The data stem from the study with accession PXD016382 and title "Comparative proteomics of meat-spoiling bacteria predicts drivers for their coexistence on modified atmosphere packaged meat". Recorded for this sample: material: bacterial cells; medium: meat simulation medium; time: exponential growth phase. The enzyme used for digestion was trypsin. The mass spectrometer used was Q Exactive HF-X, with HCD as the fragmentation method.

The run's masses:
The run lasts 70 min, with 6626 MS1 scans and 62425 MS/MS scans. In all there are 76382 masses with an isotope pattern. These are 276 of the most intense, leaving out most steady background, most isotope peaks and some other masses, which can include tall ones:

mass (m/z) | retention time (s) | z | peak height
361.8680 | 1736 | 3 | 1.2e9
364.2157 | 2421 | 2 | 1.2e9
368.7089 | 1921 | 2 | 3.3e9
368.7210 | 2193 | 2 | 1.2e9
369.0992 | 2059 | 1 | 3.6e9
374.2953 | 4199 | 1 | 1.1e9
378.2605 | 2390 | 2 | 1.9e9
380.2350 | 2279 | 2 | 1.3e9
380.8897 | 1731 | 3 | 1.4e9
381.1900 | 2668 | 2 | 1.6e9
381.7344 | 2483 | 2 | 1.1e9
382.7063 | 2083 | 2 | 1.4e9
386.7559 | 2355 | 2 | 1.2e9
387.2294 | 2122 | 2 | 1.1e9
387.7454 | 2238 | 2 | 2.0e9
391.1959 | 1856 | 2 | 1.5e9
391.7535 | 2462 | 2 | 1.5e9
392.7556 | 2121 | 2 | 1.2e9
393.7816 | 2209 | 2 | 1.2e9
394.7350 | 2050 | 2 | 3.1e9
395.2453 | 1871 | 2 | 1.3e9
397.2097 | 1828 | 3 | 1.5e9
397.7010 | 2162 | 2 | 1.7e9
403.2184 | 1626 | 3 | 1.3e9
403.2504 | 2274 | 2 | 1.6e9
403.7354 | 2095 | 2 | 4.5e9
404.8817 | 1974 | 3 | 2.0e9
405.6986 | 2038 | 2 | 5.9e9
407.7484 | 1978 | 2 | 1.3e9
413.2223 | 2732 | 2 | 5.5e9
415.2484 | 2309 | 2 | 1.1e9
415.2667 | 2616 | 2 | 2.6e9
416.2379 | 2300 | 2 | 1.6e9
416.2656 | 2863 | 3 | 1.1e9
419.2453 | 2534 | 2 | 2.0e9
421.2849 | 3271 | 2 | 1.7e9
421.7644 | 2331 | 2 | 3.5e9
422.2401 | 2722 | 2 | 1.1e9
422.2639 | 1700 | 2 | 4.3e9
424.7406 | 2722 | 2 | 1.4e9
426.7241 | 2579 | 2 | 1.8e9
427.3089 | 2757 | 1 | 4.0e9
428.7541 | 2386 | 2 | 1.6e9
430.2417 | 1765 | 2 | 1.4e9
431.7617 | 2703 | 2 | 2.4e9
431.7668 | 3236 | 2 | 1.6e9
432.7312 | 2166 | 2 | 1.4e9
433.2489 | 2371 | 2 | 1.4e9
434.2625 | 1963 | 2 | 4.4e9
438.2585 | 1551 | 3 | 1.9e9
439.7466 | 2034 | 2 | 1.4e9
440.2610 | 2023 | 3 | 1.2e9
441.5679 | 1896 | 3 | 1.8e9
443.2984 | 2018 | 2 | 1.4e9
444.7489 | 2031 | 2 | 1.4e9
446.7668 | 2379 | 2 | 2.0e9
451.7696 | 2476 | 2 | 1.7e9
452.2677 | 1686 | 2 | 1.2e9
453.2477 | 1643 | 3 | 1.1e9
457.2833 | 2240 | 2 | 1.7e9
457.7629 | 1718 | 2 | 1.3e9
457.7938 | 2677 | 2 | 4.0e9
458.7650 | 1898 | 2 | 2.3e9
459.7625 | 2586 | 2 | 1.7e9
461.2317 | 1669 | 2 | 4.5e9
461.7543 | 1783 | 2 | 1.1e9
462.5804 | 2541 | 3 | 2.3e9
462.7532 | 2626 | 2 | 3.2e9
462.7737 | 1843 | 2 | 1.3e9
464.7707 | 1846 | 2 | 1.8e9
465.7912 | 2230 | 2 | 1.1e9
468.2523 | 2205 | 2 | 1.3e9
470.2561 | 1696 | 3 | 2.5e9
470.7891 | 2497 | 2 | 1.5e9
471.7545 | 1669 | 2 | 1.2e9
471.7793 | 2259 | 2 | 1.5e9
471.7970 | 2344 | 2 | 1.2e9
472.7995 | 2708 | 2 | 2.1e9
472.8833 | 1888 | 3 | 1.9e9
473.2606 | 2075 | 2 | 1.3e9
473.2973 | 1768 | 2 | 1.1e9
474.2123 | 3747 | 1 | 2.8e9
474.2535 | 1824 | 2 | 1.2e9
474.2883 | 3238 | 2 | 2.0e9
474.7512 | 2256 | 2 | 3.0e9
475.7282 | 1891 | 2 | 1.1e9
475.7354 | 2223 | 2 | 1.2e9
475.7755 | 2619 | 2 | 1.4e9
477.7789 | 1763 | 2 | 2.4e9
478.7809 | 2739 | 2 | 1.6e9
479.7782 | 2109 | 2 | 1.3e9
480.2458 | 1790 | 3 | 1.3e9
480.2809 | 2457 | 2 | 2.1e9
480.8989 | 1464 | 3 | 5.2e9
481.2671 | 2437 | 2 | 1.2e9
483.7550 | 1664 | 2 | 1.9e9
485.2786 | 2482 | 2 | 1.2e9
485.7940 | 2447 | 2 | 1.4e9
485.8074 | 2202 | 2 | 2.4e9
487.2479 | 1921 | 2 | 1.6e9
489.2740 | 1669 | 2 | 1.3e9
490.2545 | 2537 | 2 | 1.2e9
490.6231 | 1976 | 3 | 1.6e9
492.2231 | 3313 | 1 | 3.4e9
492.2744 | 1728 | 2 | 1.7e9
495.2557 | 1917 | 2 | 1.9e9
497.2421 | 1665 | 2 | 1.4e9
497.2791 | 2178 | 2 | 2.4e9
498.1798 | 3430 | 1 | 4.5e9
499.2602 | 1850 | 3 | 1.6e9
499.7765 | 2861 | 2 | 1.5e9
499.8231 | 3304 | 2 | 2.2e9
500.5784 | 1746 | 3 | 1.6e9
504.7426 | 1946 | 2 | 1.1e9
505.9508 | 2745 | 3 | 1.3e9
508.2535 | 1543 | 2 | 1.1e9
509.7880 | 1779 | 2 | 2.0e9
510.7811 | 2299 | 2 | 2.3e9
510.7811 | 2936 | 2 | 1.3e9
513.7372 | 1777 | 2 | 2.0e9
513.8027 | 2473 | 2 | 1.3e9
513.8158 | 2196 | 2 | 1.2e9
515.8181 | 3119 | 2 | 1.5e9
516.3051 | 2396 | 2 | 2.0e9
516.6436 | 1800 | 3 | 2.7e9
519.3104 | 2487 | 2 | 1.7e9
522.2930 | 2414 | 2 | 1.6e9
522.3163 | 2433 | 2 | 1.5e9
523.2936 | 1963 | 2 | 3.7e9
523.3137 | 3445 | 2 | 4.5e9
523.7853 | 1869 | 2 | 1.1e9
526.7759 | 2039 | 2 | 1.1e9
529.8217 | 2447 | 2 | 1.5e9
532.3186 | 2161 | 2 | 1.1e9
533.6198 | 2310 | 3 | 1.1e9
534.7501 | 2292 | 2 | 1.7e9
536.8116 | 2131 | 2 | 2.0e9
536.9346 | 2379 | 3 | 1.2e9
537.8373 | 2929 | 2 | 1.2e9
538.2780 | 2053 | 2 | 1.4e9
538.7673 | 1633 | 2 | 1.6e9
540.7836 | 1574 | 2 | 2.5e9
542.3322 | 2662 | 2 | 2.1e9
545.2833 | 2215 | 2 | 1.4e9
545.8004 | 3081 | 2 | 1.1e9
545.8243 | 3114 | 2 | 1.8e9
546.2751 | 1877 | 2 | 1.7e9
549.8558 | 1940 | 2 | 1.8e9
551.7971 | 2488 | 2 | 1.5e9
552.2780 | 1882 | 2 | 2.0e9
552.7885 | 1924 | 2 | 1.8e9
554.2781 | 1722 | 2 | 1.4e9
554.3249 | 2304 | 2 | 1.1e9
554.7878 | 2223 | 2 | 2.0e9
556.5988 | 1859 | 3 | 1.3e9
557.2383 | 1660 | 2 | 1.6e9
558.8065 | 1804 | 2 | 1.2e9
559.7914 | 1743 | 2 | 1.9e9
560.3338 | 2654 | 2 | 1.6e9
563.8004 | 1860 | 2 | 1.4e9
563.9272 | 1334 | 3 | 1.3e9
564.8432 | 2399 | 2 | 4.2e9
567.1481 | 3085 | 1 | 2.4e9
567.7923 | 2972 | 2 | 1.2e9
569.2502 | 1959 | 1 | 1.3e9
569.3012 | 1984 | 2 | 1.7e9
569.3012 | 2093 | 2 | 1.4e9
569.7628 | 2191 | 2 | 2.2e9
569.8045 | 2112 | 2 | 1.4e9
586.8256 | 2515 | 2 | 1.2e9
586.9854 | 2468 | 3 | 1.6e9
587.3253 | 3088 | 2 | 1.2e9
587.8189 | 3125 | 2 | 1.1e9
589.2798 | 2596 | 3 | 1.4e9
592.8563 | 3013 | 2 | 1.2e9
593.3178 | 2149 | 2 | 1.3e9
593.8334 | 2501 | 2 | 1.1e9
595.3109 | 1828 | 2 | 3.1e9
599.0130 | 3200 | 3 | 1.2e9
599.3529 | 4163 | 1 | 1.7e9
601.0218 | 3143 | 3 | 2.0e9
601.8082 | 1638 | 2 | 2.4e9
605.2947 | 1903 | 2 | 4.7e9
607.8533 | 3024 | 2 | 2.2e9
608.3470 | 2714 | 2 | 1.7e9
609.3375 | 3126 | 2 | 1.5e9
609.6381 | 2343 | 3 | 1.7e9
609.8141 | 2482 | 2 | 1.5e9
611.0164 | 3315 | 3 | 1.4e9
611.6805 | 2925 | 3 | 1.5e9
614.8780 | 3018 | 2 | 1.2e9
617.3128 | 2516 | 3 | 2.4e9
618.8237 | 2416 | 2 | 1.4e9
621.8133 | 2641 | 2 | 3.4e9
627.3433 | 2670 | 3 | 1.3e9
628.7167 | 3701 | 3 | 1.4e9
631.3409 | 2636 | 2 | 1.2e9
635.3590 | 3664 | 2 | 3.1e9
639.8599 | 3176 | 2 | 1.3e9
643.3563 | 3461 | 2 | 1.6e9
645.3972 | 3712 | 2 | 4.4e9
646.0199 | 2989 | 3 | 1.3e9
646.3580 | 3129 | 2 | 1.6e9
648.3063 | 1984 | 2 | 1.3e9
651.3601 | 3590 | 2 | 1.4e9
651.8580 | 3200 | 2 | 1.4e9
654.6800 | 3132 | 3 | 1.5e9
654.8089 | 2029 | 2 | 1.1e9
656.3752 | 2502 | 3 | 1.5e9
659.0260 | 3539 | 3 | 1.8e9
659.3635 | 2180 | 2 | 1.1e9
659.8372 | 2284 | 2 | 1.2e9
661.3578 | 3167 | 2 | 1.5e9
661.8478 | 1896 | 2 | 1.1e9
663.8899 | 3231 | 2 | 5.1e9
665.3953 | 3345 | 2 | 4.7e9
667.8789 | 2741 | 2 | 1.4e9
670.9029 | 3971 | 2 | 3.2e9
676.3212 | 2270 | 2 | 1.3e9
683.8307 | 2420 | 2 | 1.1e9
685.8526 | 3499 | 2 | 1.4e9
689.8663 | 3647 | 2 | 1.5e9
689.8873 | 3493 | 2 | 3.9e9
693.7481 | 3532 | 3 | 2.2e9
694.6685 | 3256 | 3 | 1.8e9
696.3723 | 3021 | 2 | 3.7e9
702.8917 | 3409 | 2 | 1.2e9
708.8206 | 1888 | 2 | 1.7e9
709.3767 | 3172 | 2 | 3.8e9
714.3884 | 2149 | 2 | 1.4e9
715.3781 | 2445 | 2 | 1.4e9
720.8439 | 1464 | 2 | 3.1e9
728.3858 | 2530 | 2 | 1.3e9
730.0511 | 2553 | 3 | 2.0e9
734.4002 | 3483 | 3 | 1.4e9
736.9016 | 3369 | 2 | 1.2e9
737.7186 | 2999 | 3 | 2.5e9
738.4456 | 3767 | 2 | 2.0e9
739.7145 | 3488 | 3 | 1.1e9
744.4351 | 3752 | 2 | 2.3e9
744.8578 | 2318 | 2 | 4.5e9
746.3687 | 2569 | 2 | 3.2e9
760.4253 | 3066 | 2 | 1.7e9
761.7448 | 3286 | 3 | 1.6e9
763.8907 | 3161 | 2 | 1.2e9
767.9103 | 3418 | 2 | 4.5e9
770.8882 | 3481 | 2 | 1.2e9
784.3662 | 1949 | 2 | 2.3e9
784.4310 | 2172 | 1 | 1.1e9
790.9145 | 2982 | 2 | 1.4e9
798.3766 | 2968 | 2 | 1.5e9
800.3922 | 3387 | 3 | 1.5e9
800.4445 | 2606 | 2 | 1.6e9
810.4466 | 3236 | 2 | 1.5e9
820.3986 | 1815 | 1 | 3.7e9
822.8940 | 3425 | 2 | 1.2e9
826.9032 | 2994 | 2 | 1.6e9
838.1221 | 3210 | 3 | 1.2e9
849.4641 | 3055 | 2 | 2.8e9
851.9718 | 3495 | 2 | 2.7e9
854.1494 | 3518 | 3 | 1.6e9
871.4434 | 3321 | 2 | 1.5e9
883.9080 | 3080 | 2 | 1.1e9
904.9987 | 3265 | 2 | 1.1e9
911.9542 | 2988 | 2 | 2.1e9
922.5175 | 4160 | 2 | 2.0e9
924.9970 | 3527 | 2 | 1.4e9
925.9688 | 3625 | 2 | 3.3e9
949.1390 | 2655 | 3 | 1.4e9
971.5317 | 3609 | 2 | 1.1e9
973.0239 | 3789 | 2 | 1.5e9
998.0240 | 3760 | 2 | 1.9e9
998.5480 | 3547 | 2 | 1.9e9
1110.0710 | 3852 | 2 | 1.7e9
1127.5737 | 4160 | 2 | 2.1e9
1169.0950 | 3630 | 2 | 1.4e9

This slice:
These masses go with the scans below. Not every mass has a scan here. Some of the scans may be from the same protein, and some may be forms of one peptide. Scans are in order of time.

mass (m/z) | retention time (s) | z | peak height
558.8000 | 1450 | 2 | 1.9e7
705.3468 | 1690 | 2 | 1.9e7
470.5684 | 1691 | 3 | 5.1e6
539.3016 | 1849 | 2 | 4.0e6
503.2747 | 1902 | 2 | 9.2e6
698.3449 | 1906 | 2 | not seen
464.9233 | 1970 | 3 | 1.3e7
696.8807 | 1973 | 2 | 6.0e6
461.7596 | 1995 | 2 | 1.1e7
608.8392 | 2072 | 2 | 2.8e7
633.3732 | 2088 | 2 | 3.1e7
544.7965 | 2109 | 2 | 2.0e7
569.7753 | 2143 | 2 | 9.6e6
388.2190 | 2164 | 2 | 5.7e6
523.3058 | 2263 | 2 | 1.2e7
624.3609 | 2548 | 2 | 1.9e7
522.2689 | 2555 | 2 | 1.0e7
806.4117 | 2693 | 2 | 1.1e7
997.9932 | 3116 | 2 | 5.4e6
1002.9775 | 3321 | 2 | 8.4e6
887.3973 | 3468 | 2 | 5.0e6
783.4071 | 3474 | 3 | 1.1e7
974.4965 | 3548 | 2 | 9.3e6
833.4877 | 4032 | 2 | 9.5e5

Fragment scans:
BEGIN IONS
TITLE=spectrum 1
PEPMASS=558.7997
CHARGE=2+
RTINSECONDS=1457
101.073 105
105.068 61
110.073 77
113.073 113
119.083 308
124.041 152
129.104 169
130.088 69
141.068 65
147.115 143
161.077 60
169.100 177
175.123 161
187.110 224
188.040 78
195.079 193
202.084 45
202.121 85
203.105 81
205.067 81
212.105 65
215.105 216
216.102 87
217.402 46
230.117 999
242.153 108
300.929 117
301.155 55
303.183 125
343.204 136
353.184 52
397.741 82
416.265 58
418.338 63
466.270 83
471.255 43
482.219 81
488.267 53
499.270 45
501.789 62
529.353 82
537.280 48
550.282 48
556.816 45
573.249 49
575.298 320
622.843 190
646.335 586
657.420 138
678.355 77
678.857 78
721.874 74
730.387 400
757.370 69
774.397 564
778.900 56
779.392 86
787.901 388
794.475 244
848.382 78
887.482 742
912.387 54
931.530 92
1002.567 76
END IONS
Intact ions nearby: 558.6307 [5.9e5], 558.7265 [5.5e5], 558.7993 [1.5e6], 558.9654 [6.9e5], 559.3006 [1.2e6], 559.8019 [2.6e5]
Identified fragments:
175.12 y1 +R
303.18 y2 +Q
488.27 y4 +AN
575.30 y5 +S
646.34 y6 +A
774.40 y7 +Q
887.48 y8 +L
230.12 b2 +TQ
343.20 b3 +L
757.37 y7-NH3
499.27 y9-H2O^2
212.11 b2-H2O
202.12 a2
550.28 p-NH3^2
242.15 int QL
101.07 Q immonium
Best candidate: TQLQASANQR
Confidence: 99%
Looks chimeric with: VDSQNQAHHQLIQR, 3+, precursor 558.63. Ions: b2 215.11, y3 416.27, y4 529.35, y6 794.48, y7 931.53, y8 1002.57

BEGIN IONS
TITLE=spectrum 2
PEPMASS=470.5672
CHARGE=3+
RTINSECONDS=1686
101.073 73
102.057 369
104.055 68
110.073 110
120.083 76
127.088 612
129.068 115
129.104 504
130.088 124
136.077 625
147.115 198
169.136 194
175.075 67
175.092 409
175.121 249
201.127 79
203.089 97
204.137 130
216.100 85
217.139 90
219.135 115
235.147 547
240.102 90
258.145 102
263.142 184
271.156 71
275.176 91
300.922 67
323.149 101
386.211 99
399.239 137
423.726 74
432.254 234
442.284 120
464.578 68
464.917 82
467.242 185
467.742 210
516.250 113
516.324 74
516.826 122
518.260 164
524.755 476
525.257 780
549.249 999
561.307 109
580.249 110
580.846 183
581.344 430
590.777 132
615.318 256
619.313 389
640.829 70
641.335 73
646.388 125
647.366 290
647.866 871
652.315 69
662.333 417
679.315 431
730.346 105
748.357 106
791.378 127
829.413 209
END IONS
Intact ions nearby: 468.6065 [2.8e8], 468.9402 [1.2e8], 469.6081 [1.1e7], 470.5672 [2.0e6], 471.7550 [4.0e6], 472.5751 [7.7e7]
Identified fragments:
147.12 y1 +K
275.18 y2 +Q
518.26 y4 +NE
619.31 y5 +T
748.36 y6 +E
271.16 b2 +NR
549.25 b4 +YD
662.33 b5 +L
791.38 b6 +E
129.10 y1-H2O
130.09 y1-NH3
258.15 y2-NH3
386.21 y3-H2O
730.35 y6-H2O
101.07 Q immonium
102.06 E immonium
136.08 Y immonium
Best candidate: NRYDLETNEQK
Confidence: 99%

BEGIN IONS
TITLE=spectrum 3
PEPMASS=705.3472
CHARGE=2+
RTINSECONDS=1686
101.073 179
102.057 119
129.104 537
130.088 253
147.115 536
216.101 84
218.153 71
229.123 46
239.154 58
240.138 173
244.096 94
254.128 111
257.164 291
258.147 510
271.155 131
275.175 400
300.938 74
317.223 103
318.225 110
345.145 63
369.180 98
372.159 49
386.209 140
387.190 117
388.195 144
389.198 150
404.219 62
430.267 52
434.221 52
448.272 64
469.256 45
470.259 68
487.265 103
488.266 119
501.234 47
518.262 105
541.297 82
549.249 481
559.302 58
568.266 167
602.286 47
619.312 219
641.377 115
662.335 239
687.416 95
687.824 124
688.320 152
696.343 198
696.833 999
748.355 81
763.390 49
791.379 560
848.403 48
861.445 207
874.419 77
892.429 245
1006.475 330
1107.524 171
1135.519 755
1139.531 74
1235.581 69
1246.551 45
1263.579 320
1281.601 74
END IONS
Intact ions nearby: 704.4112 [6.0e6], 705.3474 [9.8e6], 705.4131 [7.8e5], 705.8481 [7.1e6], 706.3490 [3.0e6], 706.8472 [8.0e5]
Same neutral mass as scan 2, in a different charge state and at about the same time. Recurring here: that scan's b4, b5, b6, y1, y2, y4, y5 and y6.
Identified fragments:
147.12 y1 +K
275.18 y2 +Q
404.22 y3 +E
518.26 y4 +N
619.31 y5 +T
748.36 y6 +E
861.45 y7 +L
1139.53 y9 +YD
271.16 b2 +NR
434.22 b3 +Y
549.25 b4 +D
662.34 b5 +L
791.38 b6 +E
892.43 b7 +T
1006.48 b8 +N
1135.52 b9 +E
568.27 b9^2
1263.58 b10 +Q
129.10 y1-H2O
130.09 y1-NH3
257.16 y2-H2O
258.15 y2-NH3
386.21 y3-H2O
387.19 y3-NH3
501.23 y4-NH3
602.29 y5-NH3
254.13 b2-NH3
874.42 b7-H2O
1246.55 b10-NH3
1107.52 a9
1235.58 a10
696.34 p-H2O^2
696.83 p-NH3^2
216.10 int TN
229.12 int DL
244.10 int NE
345.15 int ETN
372.16 int NEQ
101.07 Q immonium
102.06 E immonium
Best candidate: NRYDLETNEQK
Confidence: 99%

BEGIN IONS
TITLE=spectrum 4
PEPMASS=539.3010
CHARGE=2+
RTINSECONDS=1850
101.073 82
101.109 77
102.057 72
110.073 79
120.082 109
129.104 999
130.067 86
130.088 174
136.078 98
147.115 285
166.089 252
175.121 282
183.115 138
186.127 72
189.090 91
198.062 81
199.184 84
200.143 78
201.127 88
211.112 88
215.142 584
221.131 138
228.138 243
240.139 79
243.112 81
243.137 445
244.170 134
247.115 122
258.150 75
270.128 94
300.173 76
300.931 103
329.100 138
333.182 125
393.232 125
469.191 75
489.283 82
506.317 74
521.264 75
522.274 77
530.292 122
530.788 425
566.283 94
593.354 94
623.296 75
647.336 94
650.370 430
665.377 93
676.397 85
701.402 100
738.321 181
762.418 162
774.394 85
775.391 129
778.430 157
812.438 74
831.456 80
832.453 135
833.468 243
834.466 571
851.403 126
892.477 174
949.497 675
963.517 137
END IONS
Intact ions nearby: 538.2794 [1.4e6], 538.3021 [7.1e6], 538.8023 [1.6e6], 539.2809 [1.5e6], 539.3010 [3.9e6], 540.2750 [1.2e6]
Identified fragments:
175.12 y1 +R
393.23 y3 +FA
506.32 y4 +I
593.35 y5 +S
650.37 y6 +G
778.43 y7 +Q
892.48 y8 +N
949.50 y9 +G
186.13 b2 +KG
300.17 b3 +N
489.28 y4-NH3
101.11 a1
530.29 p-H2O^2
530.79 p-NH3^2
240.14 int GSI-H2O
258.15 int GSI
101.07 Q immonium
120.08 F immonium
Best candidate: KGNQGSIFAR
Confidence: 99%

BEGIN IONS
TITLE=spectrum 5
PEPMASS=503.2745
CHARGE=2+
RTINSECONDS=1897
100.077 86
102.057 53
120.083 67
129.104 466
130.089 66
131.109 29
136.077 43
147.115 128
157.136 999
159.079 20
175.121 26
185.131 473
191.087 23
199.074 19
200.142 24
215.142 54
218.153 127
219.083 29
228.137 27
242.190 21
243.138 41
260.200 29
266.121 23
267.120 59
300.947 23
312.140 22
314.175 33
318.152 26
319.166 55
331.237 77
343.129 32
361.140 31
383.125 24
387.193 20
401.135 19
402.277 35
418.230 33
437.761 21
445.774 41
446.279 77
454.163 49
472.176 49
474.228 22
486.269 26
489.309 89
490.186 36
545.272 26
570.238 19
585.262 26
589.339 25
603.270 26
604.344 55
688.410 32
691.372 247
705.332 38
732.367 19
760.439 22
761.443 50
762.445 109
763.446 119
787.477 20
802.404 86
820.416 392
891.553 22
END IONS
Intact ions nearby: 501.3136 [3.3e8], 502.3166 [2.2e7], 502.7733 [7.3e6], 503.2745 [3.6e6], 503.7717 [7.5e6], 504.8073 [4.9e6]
Identified fragments:
147.12 y1 +K
218.15 y2 +A
331.24 y3 +L
402.28 y4 +A
489.31 y5 +S
604.34 y6 +D
691.37 y7 +S
820.42 y8 +E
185.13 b2 +AL
314.18 b3 +E
603.27 b6 +SDS
129.10 y1-H2O
130.09 y1-NH3
200.14 y2-H2O
802.40 y8-H2O
585.26 b6-H2O
157.14 a2
159.08 int SA
215.14 int LE-CO
243.14 int LE
361.14 int SDSA
387.19 int DSAL
102.06 E immonium
Best candidate: ALESDSALAK selected as M+1
Confidence: 99%

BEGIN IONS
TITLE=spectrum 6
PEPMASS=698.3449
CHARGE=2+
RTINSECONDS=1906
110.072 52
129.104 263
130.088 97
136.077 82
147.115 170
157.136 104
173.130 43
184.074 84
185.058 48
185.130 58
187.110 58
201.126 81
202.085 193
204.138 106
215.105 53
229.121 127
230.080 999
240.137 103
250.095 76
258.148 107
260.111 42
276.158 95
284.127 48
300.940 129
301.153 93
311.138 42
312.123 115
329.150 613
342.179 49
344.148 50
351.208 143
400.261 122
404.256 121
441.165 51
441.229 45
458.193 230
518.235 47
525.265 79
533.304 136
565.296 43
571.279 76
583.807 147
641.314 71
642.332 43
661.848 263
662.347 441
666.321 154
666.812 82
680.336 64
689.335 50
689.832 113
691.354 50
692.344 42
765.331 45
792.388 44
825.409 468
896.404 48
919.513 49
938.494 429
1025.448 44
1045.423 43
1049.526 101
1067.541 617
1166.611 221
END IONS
Identified fragments:
147.12 y1 +K
276.16 y2 +E
404.26 y3 +K
533.30 y4 +E
662.35 y5 +E
825.41 y6 +Y
938.49 y7 +L
1067.54 y8 +E
1166.61 y9 +V
583.81 y9^2
230.08 b2 +ND
329.15 b3 +V
458.19 b4 +E
571.28 b5 +L
129.10 y1-H2O
130.09 y1-NH3
258.15 y2-H2O
1049.53 y8-H2O
525.27 y8-H2O^2
311.14 b3-H2O
312.12 b3-NH3
441.17 b4-NH3
202.09 a2
301.15 a3
689.34 p-H2O^2
689.83 p-NH3^2
187.11 int DV-CO
201.13 int VE-CO
215.11 int DV
229.12 int VE
344.15 int DVE
136.08 Y immonium
Best candidate: NDVELYEEKEK
Confidence: 99%

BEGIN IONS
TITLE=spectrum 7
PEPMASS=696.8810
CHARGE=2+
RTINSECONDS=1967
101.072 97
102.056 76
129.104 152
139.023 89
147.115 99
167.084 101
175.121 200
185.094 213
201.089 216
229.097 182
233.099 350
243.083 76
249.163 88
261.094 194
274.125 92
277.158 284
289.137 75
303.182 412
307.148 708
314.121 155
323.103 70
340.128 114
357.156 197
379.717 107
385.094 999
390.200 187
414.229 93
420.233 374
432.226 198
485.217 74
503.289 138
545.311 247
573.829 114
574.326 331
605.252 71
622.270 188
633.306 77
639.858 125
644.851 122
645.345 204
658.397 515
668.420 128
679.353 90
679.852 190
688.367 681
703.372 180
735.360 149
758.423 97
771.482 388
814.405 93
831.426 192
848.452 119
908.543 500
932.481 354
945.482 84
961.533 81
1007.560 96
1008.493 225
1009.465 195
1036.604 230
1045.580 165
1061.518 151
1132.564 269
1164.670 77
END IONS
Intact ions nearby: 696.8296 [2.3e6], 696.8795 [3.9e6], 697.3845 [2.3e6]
Identified fragments:
175.12 y1 +R
303.18 y2 +Q
432.23 y3 +E
545.31 y4 +L
658.40 y5 +L
771.48 y6 +I
908.54 y7 +H
1036.60 y8 +Q
1164.67 y9 +Q
639.86 y10^2 +N
229.10 b2 +NN
357.16 b3 +Q
485.22 b4 +Q
735.36 b6 +HI
848.45 b7 +L
961.53 b8 +L
573.83 y9-H2O^2
574.33 y9-NH3^2
340.13 b3-NH3
605.25 b5-NH3
831.43 b7-NH3
688.37 p-NH3^2
101.07 Q immonium
102.06 E immonium
Best candidate: NNQQHILLEQR
Confidence: 99%
Looks chimeric with: EMAETQEALNEK, 2+, precursor 696.83. Ions: y1 147.12, b2 261.09, y4 503.29, y6 703.37, y8 932.48, y9 1061.52, y10 1132.56

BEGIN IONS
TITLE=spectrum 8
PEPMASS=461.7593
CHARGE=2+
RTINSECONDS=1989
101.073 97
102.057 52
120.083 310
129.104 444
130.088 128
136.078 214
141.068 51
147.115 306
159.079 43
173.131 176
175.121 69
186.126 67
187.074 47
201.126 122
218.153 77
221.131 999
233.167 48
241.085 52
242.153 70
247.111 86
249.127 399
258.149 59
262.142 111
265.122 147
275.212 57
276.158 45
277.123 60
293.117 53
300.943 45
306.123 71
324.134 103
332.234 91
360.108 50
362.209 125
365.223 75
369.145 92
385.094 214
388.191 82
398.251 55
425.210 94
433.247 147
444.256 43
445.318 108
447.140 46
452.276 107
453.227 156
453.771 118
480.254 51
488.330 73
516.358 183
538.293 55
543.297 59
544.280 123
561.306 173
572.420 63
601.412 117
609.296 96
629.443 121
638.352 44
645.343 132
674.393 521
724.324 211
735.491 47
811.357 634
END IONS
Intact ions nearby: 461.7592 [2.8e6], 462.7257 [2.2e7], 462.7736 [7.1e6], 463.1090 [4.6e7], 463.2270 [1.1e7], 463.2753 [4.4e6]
Identified fragments:
147.12 y1 +K
433.25 y4 +ASQ
674.39 y6 +LQ
249.13 b2 +TF
362.21 b3 +L
561.31 b5 +QA
129.10 y1-H2O
130.09 y1-NH3
258.15 y2-NH3
543.30 b5-H2O
544.28 b5-NH3
221.13 a2
101.07 Q immonium
120.08 F immonium
Best candidate: TFLQASQK
Confidence: 99%
Looks chimeric with: ISDEDFAK, 2+, precursor 462.73. Ions: b2 201.13, y2 218.15, y3 365.22, y4 480.25, y5 609.30, y6 724.32, y7 811.36

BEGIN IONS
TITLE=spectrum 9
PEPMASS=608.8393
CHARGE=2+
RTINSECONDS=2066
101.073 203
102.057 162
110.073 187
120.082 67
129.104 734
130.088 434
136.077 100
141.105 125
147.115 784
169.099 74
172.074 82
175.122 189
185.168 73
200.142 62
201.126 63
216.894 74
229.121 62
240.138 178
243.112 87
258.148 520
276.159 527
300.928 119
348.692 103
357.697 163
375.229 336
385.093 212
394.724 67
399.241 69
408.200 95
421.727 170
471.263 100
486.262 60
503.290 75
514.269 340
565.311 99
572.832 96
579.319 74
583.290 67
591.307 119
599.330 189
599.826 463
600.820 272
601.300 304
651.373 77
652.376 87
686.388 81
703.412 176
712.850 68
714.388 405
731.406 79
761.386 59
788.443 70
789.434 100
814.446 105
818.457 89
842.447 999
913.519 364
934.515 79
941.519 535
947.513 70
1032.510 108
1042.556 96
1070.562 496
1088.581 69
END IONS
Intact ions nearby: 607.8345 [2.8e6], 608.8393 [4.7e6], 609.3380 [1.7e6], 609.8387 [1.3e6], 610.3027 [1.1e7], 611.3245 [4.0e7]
Identified fragments:
147.12 y1 +K
276.16 y2 +E
375.23 y3 +V
503.29 y4 +Q
703.41 y6 +SL
399.24 b3 +RLE
514.27 b4 +D
601.30 b5 +S
714.39 b6 +L
357.70 b6^2
842.45 b7 +Q
421.73 b7^2
941.52 b8 +V
471.26 b8^2
1070.56 b9 +E
129.10 y1-H2O
130.09 y1-NH3
258.15 y2-H2O
486.26 y4-NH3
686.39 y6-NH3
1042.56 y9-H2O
583.29 b5-H2O
348.69 b6-H2O^2
913.52 a8
201.13 int SL
229.12 int VE
101.07 Q immonium
102.06 E immonium
Best candidate: RLEDSLQVEK
Confidence: 99%

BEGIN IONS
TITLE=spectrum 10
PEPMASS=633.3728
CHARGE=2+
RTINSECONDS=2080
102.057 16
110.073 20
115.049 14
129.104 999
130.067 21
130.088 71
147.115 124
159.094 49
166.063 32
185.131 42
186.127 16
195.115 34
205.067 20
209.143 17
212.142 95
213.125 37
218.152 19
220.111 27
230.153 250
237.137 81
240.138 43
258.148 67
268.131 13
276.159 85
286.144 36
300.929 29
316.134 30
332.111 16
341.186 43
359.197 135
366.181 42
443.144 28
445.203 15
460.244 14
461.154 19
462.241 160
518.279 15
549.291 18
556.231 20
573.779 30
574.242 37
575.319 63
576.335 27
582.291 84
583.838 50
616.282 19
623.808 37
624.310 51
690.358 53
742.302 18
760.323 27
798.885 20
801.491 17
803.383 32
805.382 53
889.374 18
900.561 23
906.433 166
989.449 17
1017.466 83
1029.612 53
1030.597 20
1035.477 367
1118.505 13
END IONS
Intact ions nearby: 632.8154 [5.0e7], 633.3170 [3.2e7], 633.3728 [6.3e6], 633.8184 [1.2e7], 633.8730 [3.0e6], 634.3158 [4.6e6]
Identified fragments:
147.12 y1 +K
218.15 y2 +A
801.49 y8
900.56 y9 +V
1029.61 y10 +E
583.84 y11^2 +H
237.14 b2 +VH
366.18 b3 +E
129.10 y1-H2O
130.09 y1-NH3
575.32 y11-NH3^2
209.14 a2
102.06 E immonium
110.07 H immonium
Best candidate: VHEVTAQLAVAK
Confidence: 90%
Looks chimeric with: TKETDDIWEK, 2+, precursor 632.82. Ions: b2 230.15, y2 276.16, b3 359.20, b4 460.24, y3 462.24, y5 690.36, b7 803.38, y6 805.38, y7 906.43, y8 1035.48

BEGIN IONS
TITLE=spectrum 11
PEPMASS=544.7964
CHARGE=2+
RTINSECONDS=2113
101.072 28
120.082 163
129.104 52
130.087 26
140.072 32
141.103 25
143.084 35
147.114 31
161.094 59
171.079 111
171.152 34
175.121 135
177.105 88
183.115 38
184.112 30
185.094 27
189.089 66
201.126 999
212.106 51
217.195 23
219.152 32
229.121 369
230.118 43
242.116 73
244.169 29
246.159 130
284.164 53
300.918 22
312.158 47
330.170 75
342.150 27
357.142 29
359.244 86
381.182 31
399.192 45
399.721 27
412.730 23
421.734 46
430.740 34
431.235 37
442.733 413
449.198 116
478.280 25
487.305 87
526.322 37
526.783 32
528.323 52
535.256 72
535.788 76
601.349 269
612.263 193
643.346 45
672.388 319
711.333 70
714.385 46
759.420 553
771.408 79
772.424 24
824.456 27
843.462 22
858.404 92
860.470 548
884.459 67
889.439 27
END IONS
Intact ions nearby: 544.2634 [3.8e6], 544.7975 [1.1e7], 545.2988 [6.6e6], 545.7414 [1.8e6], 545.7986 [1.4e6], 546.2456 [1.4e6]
Identified fragments:
175.12 y1 +R
246.16 y2 +A
359.24 y3 +I
487.31 y4 +Q
601.35 y5 +N
672.39 y6 +A
759.42 y7 +S
860.47 y8 +T
430.74 y8^2
229.12 b2 +DL
330.17 b3 +T
421.73 y8-H2O^2
478.28 y9-H2O^2
312.16 b3-H2O
399.19 b4-H2O
201.13 a2
535.79 p-H2O^2
161.09 int TS-CO
171.08 int TS-H2O
189.09 int TS
101.07 Q immonium
Best candidate: DLTSANQIAR
Confidence: 99%

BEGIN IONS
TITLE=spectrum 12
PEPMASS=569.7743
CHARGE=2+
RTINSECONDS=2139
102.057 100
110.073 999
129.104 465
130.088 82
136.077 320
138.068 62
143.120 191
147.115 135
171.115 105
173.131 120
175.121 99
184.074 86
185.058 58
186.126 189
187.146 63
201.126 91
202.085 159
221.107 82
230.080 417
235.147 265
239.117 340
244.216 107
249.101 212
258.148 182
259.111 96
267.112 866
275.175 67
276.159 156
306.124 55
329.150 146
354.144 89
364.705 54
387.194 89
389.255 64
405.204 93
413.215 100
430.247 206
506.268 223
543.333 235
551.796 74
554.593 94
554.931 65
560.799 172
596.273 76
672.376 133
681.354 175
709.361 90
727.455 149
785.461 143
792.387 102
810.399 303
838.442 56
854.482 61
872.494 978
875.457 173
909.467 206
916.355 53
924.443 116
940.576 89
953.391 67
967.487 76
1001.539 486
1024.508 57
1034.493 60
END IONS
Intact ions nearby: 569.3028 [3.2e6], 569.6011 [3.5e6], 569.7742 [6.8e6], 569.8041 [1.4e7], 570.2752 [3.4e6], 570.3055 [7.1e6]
Relative to scan 6, this peptide measures about 257.14 Da lighter. Shared peaks include scan 6's b2, b3, y1 and y2. Shifted by that mass: that scan's y5 to 405.20 (y3 here), y7 to 681.35 (y5 here), y8 to 810.40 (y6 here), y9 to 909.47 (y7 here).
Identified fragments:
147.12 y1 +K
276.16 y2 +E
405.20 y3 +E
681.35 y5 +LY
810.40 y6 +E
909.47 y7 +V
230.08 b2 +ND
329.15 b3 +V
129.10 y1-H2O
130.09 y1-NH3
258.15 y2-H2O
387.19 y3-H2O
792.39 y6-H2O
202.09 a2
102.06 E immonium
136.08 Y immonium
Best candidate: NDVELYEEK
Confidence: 99%
Looks chimeric with: HESLELPASR, 2+, precursor 569.80. Ions: y1 175.12, b2 267.11, b3 354.14, y4 430.25, y5 543.33, b5 596.27, y6 672.38, b6 709.36, y7 785.46, y8 872.49, y9 1001.54

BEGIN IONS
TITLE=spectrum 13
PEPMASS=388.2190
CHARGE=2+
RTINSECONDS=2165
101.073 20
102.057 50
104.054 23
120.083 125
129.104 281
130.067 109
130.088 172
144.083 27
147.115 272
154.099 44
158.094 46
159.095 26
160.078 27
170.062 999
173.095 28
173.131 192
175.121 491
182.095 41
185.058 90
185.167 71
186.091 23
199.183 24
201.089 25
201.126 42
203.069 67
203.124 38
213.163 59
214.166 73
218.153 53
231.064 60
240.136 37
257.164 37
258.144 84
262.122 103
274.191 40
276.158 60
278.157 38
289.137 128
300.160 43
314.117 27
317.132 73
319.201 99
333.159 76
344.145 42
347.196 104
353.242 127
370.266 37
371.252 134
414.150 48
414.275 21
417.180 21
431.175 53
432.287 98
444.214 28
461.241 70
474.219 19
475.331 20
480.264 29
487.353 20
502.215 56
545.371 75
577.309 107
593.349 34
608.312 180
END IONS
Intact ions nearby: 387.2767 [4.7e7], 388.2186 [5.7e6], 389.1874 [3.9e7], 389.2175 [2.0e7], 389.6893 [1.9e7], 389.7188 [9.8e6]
Identified fragments:
147.12 y1 +K
218.15 y2 +A
319.20 y3 +T
432.29 y4 +L
545.37 y5 +L
231.06 b2 +DD
129.10 y1-H2O
130.09 y1-NH3
201.13 y2-NH3
414.28 y4-H2O
203.07 a2
Best candidate: DDLLTAK
Confidence: 99%

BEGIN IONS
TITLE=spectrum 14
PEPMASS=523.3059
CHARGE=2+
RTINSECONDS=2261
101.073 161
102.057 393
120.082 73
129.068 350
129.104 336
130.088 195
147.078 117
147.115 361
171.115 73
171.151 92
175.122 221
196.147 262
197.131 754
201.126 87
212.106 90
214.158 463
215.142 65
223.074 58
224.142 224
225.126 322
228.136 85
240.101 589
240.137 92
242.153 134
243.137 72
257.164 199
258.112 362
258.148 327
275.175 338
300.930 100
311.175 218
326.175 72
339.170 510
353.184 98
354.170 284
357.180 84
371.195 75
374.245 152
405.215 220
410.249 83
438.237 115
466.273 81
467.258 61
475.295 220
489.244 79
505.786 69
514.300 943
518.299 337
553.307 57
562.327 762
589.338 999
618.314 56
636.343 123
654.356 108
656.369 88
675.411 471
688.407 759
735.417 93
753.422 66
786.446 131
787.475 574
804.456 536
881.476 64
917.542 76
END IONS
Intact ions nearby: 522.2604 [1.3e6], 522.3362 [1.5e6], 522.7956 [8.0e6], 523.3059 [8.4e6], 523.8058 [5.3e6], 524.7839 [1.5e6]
Identified fragments:
147.12 y1 +K
275.18 y2 +Q
374.25 y3 +V
475.30 y4 +T
562.33 y5 +S
675.41 y6 +L
804.46 y7 +E
917.54 y8 +L
242.15 b2 +QL
371.20 b3 +E
129.10 y1-H2O
130.09 y1-NH3
257.16 y2-H2O
258.15 y2-NH3
786.45 y7-H2O
224.14 b2-H2O
225.13 b2-NH3
353.18 b3-H2O
354.17 b3-NH3
466.27 b4-H2O
467.26 b4-NH3
553.31 b5-H2O
654.36 b6-H2O
753.42 b7-H2O
881.48 b8-H2O
101.07 a1
214.16 a2
514.30 p-H2O^2
201.13 int LS
215.14 int LE-CO
228.14 int VQ
243.14 int LE
102.06 E immonium
Best candidate: QLELSTVQK
Confidence: 99%
Looks chimeric with: EQVVALTER, 2+, precursor 522.79. Ions: y1 175.12, b2 258.11, b3 357.18, y3 405.22, y4 518.30, y5 589.34, y6 688.41, y7 787.48

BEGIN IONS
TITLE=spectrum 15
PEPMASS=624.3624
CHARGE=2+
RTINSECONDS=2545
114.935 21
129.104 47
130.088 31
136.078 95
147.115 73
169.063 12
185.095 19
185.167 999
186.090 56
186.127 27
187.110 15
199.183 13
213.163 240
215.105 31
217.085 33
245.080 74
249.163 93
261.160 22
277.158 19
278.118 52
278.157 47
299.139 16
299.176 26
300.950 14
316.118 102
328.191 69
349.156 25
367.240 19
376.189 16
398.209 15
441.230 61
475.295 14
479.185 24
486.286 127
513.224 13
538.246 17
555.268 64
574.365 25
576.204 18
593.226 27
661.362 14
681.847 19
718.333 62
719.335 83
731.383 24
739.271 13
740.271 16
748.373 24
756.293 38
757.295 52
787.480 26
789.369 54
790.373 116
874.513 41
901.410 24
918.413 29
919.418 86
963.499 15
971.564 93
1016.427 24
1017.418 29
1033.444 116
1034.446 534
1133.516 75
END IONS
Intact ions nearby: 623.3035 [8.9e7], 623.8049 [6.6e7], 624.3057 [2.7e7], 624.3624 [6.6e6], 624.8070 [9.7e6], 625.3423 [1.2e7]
Identified fragments:
147.12 y1 +K
475.30 y4 +QTV
574.37 y5 +V
787.48 y7 +NV
874.51 y8 +S
971.56 y9 +P
486.29 y9^2
277.16 b2 +YL
129.10 y1-H2O
130.09 y1-NH3
249.16 a2
136.08 Y immonium
Best candidate: YLPSNVVQTVK
Confidence: 90%
Looks chimeric with: LVDEAYNYMK, 2+, precursor 623.30. Ions: b2 213.16, y2 278.16, b3 328.19, y4 555.27, y5 718.33, y6 789.37, y7 918.41, y8 1033.44

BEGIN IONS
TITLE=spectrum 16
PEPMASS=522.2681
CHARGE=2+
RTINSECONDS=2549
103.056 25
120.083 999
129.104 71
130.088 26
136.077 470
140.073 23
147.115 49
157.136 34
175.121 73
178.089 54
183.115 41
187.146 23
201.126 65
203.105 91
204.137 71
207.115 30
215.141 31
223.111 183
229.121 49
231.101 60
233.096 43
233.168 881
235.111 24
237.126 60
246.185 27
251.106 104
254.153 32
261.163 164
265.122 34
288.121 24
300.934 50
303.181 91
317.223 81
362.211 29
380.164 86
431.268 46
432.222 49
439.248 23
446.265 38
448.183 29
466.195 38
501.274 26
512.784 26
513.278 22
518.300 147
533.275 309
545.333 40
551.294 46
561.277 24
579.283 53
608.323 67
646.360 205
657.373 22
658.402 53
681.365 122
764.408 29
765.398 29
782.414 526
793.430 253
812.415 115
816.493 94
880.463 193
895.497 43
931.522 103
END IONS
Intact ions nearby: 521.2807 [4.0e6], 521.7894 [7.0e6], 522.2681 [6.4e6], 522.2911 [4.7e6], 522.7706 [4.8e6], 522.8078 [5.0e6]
Identified fragments:
175.12 y1 +R
303.18 y2 +Q
432.22 y3 +E
533.28 y4 +T
646.36 y5 +L
793.43 y6 +F
880.46 y7 +S
251.11 b2 +YS
233.10 b2-H2O
380.16 b3-H2O
223.11 a2
187.15 int LT-CO
203.11 int TE-CO
207.12 int SF-CO
215.14 int LT
231.10 int TE
235.11 int SF
120.08 F immonium
136.08 Y immonium
Best candidate: YSFLTEQR
Confidence: 99%
Looks chimeric with: FITYSNLGK, 2+, precursor 521.79. Ions: y1 147.12, y2 204.14, b2 261.16, y3 317.22, b3 362.21, y4 431.27, y5 518.30, y6 681.37, y7 782.41, y8 895.50

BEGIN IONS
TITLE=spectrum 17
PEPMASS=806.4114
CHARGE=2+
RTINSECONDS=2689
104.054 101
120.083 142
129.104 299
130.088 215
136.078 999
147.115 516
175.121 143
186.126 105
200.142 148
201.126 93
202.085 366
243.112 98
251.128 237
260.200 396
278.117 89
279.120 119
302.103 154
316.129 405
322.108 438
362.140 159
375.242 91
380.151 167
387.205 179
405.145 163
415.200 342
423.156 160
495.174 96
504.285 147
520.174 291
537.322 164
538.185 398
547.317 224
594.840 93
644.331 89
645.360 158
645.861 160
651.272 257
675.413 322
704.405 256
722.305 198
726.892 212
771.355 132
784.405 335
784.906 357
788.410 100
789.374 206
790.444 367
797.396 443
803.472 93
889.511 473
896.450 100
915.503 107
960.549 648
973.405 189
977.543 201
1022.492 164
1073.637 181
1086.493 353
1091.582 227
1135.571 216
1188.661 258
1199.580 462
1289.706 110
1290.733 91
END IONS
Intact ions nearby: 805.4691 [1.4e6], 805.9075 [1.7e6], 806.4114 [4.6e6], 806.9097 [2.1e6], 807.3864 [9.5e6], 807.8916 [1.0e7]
Identified fragments:
175.12 y1 +R
375.24 y3 +SL
504.29 y4 +E
704.41 y6 +TV
803.47 y7 +V
977.54 y9 +SS
1091.58 y10 +N
279.12 b2 +MF
722.31 b6
251.13 a2
797.40 p-H2O^2
104.05 M immonium
120.08 F immonium
Best candidate: MFNQNSSVTVESLR
Confidence: 90%
Looks chimeric with: SNNVIIM(ox)NFDSESK, 2+, precursor 807.39. Ions: y1 147.12, b2 202.09, b3 316.13, b4 415.20, b7 788.41, y8 973.41, y9 1086.49, y10 1199.58

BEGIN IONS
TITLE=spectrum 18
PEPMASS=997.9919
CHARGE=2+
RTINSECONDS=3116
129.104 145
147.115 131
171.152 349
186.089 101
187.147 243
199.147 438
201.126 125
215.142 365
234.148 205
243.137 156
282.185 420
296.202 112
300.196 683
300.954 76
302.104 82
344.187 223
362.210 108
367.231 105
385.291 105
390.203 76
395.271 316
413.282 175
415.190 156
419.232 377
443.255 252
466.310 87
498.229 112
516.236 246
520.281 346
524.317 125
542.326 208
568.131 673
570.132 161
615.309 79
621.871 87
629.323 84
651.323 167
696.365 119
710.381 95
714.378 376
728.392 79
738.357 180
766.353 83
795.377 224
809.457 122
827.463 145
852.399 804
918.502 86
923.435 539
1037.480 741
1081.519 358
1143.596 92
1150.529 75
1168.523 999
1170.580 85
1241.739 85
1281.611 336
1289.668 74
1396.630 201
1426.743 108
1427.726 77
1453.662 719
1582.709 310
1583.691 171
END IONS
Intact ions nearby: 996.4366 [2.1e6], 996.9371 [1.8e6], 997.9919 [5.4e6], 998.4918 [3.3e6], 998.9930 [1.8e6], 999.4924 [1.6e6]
Identified fragments:
147.12 y1 +K
234.15 y2 +S
362.21 y4 +GA
419.23 y5 +G
520.28 y6 +T
651.32 y7 +M
738.36 y8 +S
795.38 y9 +G
852.40 y10 +G
923.44 y11 +A
1037.48 y12 +N
1168.52 y13 +M
1281.61 y14 +I
1396.63 y15 +D
1453.66 y16 +G
1582.71 y17 +E
199.15 b2 +VV
300.20 b3 +T
413.28 b4 +L
542.33 b5 +E
714.38 b7 +GD
827.46 b8 +I
1143.60 b11 +MNA
129.10 y1-H2O
282.19 b3-H2O
395.27 b4-H2O
524.32 b5-H2O
696.37 b7-H2O
809.46 b8-H2O
171.15 a2
186.09 int NA
187.15 int TL-CO
201.13 int VT
215.14 int TL
243.14 int LE
302.10 int EGD
344.19 int TLE
415.19 int LEGD
443.26 int VTLE
Best candidate: VVTLEGDIMNAGGSMTGGASK
Confidence: 99%

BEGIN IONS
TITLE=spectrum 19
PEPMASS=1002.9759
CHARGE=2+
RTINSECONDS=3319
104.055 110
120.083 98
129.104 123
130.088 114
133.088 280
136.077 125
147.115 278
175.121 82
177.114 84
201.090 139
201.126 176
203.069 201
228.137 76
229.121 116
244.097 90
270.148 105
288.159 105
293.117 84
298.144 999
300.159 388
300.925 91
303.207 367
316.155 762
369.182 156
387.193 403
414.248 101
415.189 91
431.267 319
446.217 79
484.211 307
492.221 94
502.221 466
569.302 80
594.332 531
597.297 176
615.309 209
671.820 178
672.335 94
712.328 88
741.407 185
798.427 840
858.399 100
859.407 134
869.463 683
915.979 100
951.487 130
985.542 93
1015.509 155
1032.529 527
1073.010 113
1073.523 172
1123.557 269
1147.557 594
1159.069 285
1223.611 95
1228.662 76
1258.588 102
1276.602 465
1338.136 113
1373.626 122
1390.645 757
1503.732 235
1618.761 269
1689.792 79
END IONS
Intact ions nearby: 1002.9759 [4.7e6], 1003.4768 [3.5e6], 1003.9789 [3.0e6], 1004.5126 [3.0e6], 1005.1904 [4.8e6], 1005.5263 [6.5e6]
Identified fragments:
147.12 y1 +K
303.21 y3 +GV
431.27 y4 +Q
594.33 y5 +Y
741.41 y6 +F
798.43 y7 +G
869.46 y8 +A
1032.53 y9 +Y
1147.56 y10 +D
1276.60 y11 +E
1390.65 y12 +N
1503.73 y13 +L
1618.76 y14 +D
1689.79 y15 +A
203.07 b2 +DS
316.16 b3 +L
387.19 b4 +A
502.22 b5 +D
615.31 b6 +L
858.40 b8 +NE
129.10 y1-H2O
130.09 y1-NH3
1015.51 y9-NH3
1258.59 y11-H2O
1373.63 y12-NH3
298.14 b3-H2O
369.18 b4-H2O
484.21 b5-H2O
597.30 b6-H2O
712.33 b7-NH3
288.16 a3
201.13 int SL
228.14 int LN
229.12 int DL
244.10 int NE
300.16 int LAD
120.08 F immonium
136.08 Y immonium
Best candidate: DSLADLNEDYAGFYQGVK
Confidence: 99%

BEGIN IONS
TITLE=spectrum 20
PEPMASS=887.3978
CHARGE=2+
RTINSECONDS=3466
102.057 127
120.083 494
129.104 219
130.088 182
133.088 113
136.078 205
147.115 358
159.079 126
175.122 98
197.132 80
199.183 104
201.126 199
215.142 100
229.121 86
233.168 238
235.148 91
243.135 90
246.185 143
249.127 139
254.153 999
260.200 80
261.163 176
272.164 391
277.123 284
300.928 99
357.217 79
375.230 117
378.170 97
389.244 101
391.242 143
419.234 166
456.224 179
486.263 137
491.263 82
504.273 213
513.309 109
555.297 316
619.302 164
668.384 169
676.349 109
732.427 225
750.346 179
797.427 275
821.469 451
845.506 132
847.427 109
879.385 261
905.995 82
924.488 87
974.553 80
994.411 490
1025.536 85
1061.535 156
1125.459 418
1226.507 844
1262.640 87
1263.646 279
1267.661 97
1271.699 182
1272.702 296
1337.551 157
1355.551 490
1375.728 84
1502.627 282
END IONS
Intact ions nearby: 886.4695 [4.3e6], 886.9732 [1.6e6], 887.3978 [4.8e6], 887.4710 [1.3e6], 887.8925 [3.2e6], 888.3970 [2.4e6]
Identified fragments:
147.12 y1 +K
246.19 y2 +V
375.23 y3 +E
504.27 y4 +E
619.30 y5 +D
750.35 y6 +M
879.39 y7 +E
994.41 y8 +D
1125.46 y9 +M
1226.51 y10 +T
1355.55 y11 +E
1502.63 y12 +F
159.08 b2 +AS
272.16 b3 +L
419.23 b4 +F
129.10 y1-H2O
130.09 y1-NH3
357.22 y3-H2O
486.26 y4-H2O
1337.55 y11-H2O
254.15 b3-H2O
391.24 a4
201.13 int SL
229.12 int EV
233.17 int LF-CO
249.13 int FE-CO
261.16 int LF
277.12 int FE
378.17 int FET
102.06 E immonium
120.08 F immonium
Best candidate: ASLFETMDEMDEEVK
Confidence: 99%

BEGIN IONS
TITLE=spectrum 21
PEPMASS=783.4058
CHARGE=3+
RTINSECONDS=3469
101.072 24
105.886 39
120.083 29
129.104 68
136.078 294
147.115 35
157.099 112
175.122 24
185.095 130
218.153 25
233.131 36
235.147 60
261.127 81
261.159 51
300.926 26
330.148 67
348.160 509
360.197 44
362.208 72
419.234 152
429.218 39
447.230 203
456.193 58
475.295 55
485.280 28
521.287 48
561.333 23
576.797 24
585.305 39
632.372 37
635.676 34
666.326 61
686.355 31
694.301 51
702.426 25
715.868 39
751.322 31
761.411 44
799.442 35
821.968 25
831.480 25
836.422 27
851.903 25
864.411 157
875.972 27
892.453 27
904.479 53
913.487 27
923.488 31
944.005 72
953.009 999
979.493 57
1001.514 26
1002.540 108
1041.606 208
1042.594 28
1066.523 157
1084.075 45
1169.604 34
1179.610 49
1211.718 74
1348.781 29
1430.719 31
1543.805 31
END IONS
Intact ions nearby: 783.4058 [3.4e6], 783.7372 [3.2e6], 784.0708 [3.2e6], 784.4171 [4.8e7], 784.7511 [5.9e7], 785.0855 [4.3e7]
Identified fragments: no ion series assigned
Best candidate: none found

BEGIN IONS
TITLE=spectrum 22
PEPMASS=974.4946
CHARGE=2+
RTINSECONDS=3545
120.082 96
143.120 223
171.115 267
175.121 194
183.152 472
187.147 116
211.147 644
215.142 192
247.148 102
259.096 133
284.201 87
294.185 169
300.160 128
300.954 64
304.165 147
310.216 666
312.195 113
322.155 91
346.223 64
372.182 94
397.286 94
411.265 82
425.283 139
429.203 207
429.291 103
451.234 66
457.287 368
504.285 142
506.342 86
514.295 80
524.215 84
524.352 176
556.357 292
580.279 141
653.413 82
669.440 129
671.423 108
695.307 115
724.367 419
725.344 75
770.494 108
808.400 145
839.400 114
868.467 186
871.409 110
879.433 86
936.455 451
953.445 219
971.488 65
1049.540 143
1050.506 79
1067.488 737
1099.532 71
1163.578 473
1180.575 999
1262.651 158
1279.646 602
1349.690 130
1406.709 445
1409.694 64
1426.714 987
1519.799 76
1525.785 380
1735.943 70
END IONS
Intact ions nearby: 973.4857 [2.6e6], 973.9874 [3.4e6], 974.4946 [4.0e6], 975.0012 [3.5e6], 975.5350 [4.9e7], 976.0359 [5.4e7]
Identified fragments:
175.12 y1 +R
304.17 y2 +E
451.23 y3 +F
580.28 y4 +E
695.31 y5 +D
808.40 y6 +I
879.43 y7 +A
936.46 y8 +G
1049.54 y9 +L
1163.58 y10 +N
1262.65 y11 +V
1349.69 y12 +S
1406.71 y13 +G
1519.80 y14 +L
171.12 b2 +GI
300.16 b3 +E
429.20 b4 +E
143.12 a2
372.18 int IEE
120.08 F immonium
Best candidate: GIEELGSVNLGAIDEFER
Confidence: 90%

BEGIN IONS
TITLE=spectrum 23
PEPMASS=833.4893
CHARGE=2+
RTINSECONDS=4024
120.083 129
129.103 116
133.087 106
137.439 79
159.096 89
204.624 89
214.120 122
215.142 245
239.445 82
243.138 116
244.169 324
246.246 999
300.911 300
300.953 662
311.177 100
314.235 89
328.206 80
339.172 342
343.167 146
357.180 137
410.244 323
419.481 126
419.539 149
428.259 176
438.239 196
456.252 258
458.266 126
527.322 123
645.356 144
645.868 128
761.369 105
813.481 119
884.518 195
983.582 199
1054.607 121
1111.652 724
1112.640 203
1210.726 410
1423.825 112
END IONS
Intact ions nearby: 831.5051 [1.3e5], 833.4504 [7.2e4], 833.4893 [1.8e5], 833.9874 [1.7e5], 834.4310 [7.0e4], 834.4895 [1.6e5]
Identified fragments:
244.17 y2 +PK
458.27 y4 +DV
813.48 y7 +ELI
884.52 y8 +A
983.58 y9 +V
1054.61 y10 +A
1111.65 y11 +G
1210.73 y12 +V
1423.83 y15 +GGV
243.14 b2 +EI
357.18 b4 +GG
456.25 b5 +V
129.10 y1-H2O
339.17 b4-H2O
438.24 b5-H2O
215.14 a2
214.12 int GGV
Best candidate: EIGGVVGAVAELIDVPK
Confidence: 99%

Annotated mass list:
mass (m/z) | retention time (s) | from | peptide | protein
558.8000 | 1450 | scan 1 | TQLQASANQR | smc
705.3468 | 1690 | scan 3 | NRYDLETNEQK | smc
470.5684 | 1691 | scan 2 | NRYDLETNEQK | smc
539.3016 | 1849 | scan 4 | KGNQGSIFAR | smc
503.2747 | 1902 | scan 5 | ALESDSALAK selected as M+1 | smc
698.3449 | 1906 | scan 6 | NDVELYEEKEK | smc
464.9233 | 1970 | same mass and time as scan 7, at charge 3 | NNQQHILLEQR | smc
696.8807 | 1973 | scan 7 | NNQQHILLEQR | smc
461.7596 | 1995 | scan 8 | TFLQASQK | smc
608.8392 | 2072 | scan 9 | RLEDSLQVEK | smc
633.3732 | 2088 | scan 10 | VHEVTAQLAVAK | smc
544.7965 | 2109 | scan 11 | DLTSANQIAR | smc
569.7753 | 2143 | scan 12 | NDVELYEEK | smc
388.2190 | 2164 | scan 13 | DDLLTAK | smc
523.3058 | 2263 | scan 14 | QLELSTVQK | smc
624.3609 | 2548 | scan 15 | YLPSNVVQTVK | smc
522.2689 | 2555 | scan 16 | YSFLTEQR | smc
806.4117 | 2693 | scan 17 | MFNQNSSVTVESLR | smc
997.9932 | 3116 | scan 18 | VVTLEGDIMNAGGSMTGGASK | smc
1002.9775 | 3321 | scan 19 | DSLADLNEDYAGFYQGVK | smc
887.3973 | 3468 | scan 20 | ASLFETMDEMDEEVK | smc
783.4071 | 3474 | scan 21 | unknown | -
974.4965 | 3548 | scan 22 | GIEELGSVNLGAIDEFER | smc
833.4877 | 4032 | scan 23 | EIGGVVGAVAELIDVPK | smc

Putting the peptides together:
- Scans 1, 2, 3, 4, 5, 6, 7, 8, 9, 10, 11, 12, 13, 14, 15, 16, 17, 18, 19, 20, 22 and 23: 21 peptides of Chromosome partition protein Smc (smc, A0AAW9JV18). These scans cover residues 369-382, 405-412, 422-431, 438-446, 465-475, 491-508, 516-532, 584-594, 629-638, 646-676, 734-744, 803-824, 836-845, 915-925, 980-997 and 1002-1031 of its 1190 residues.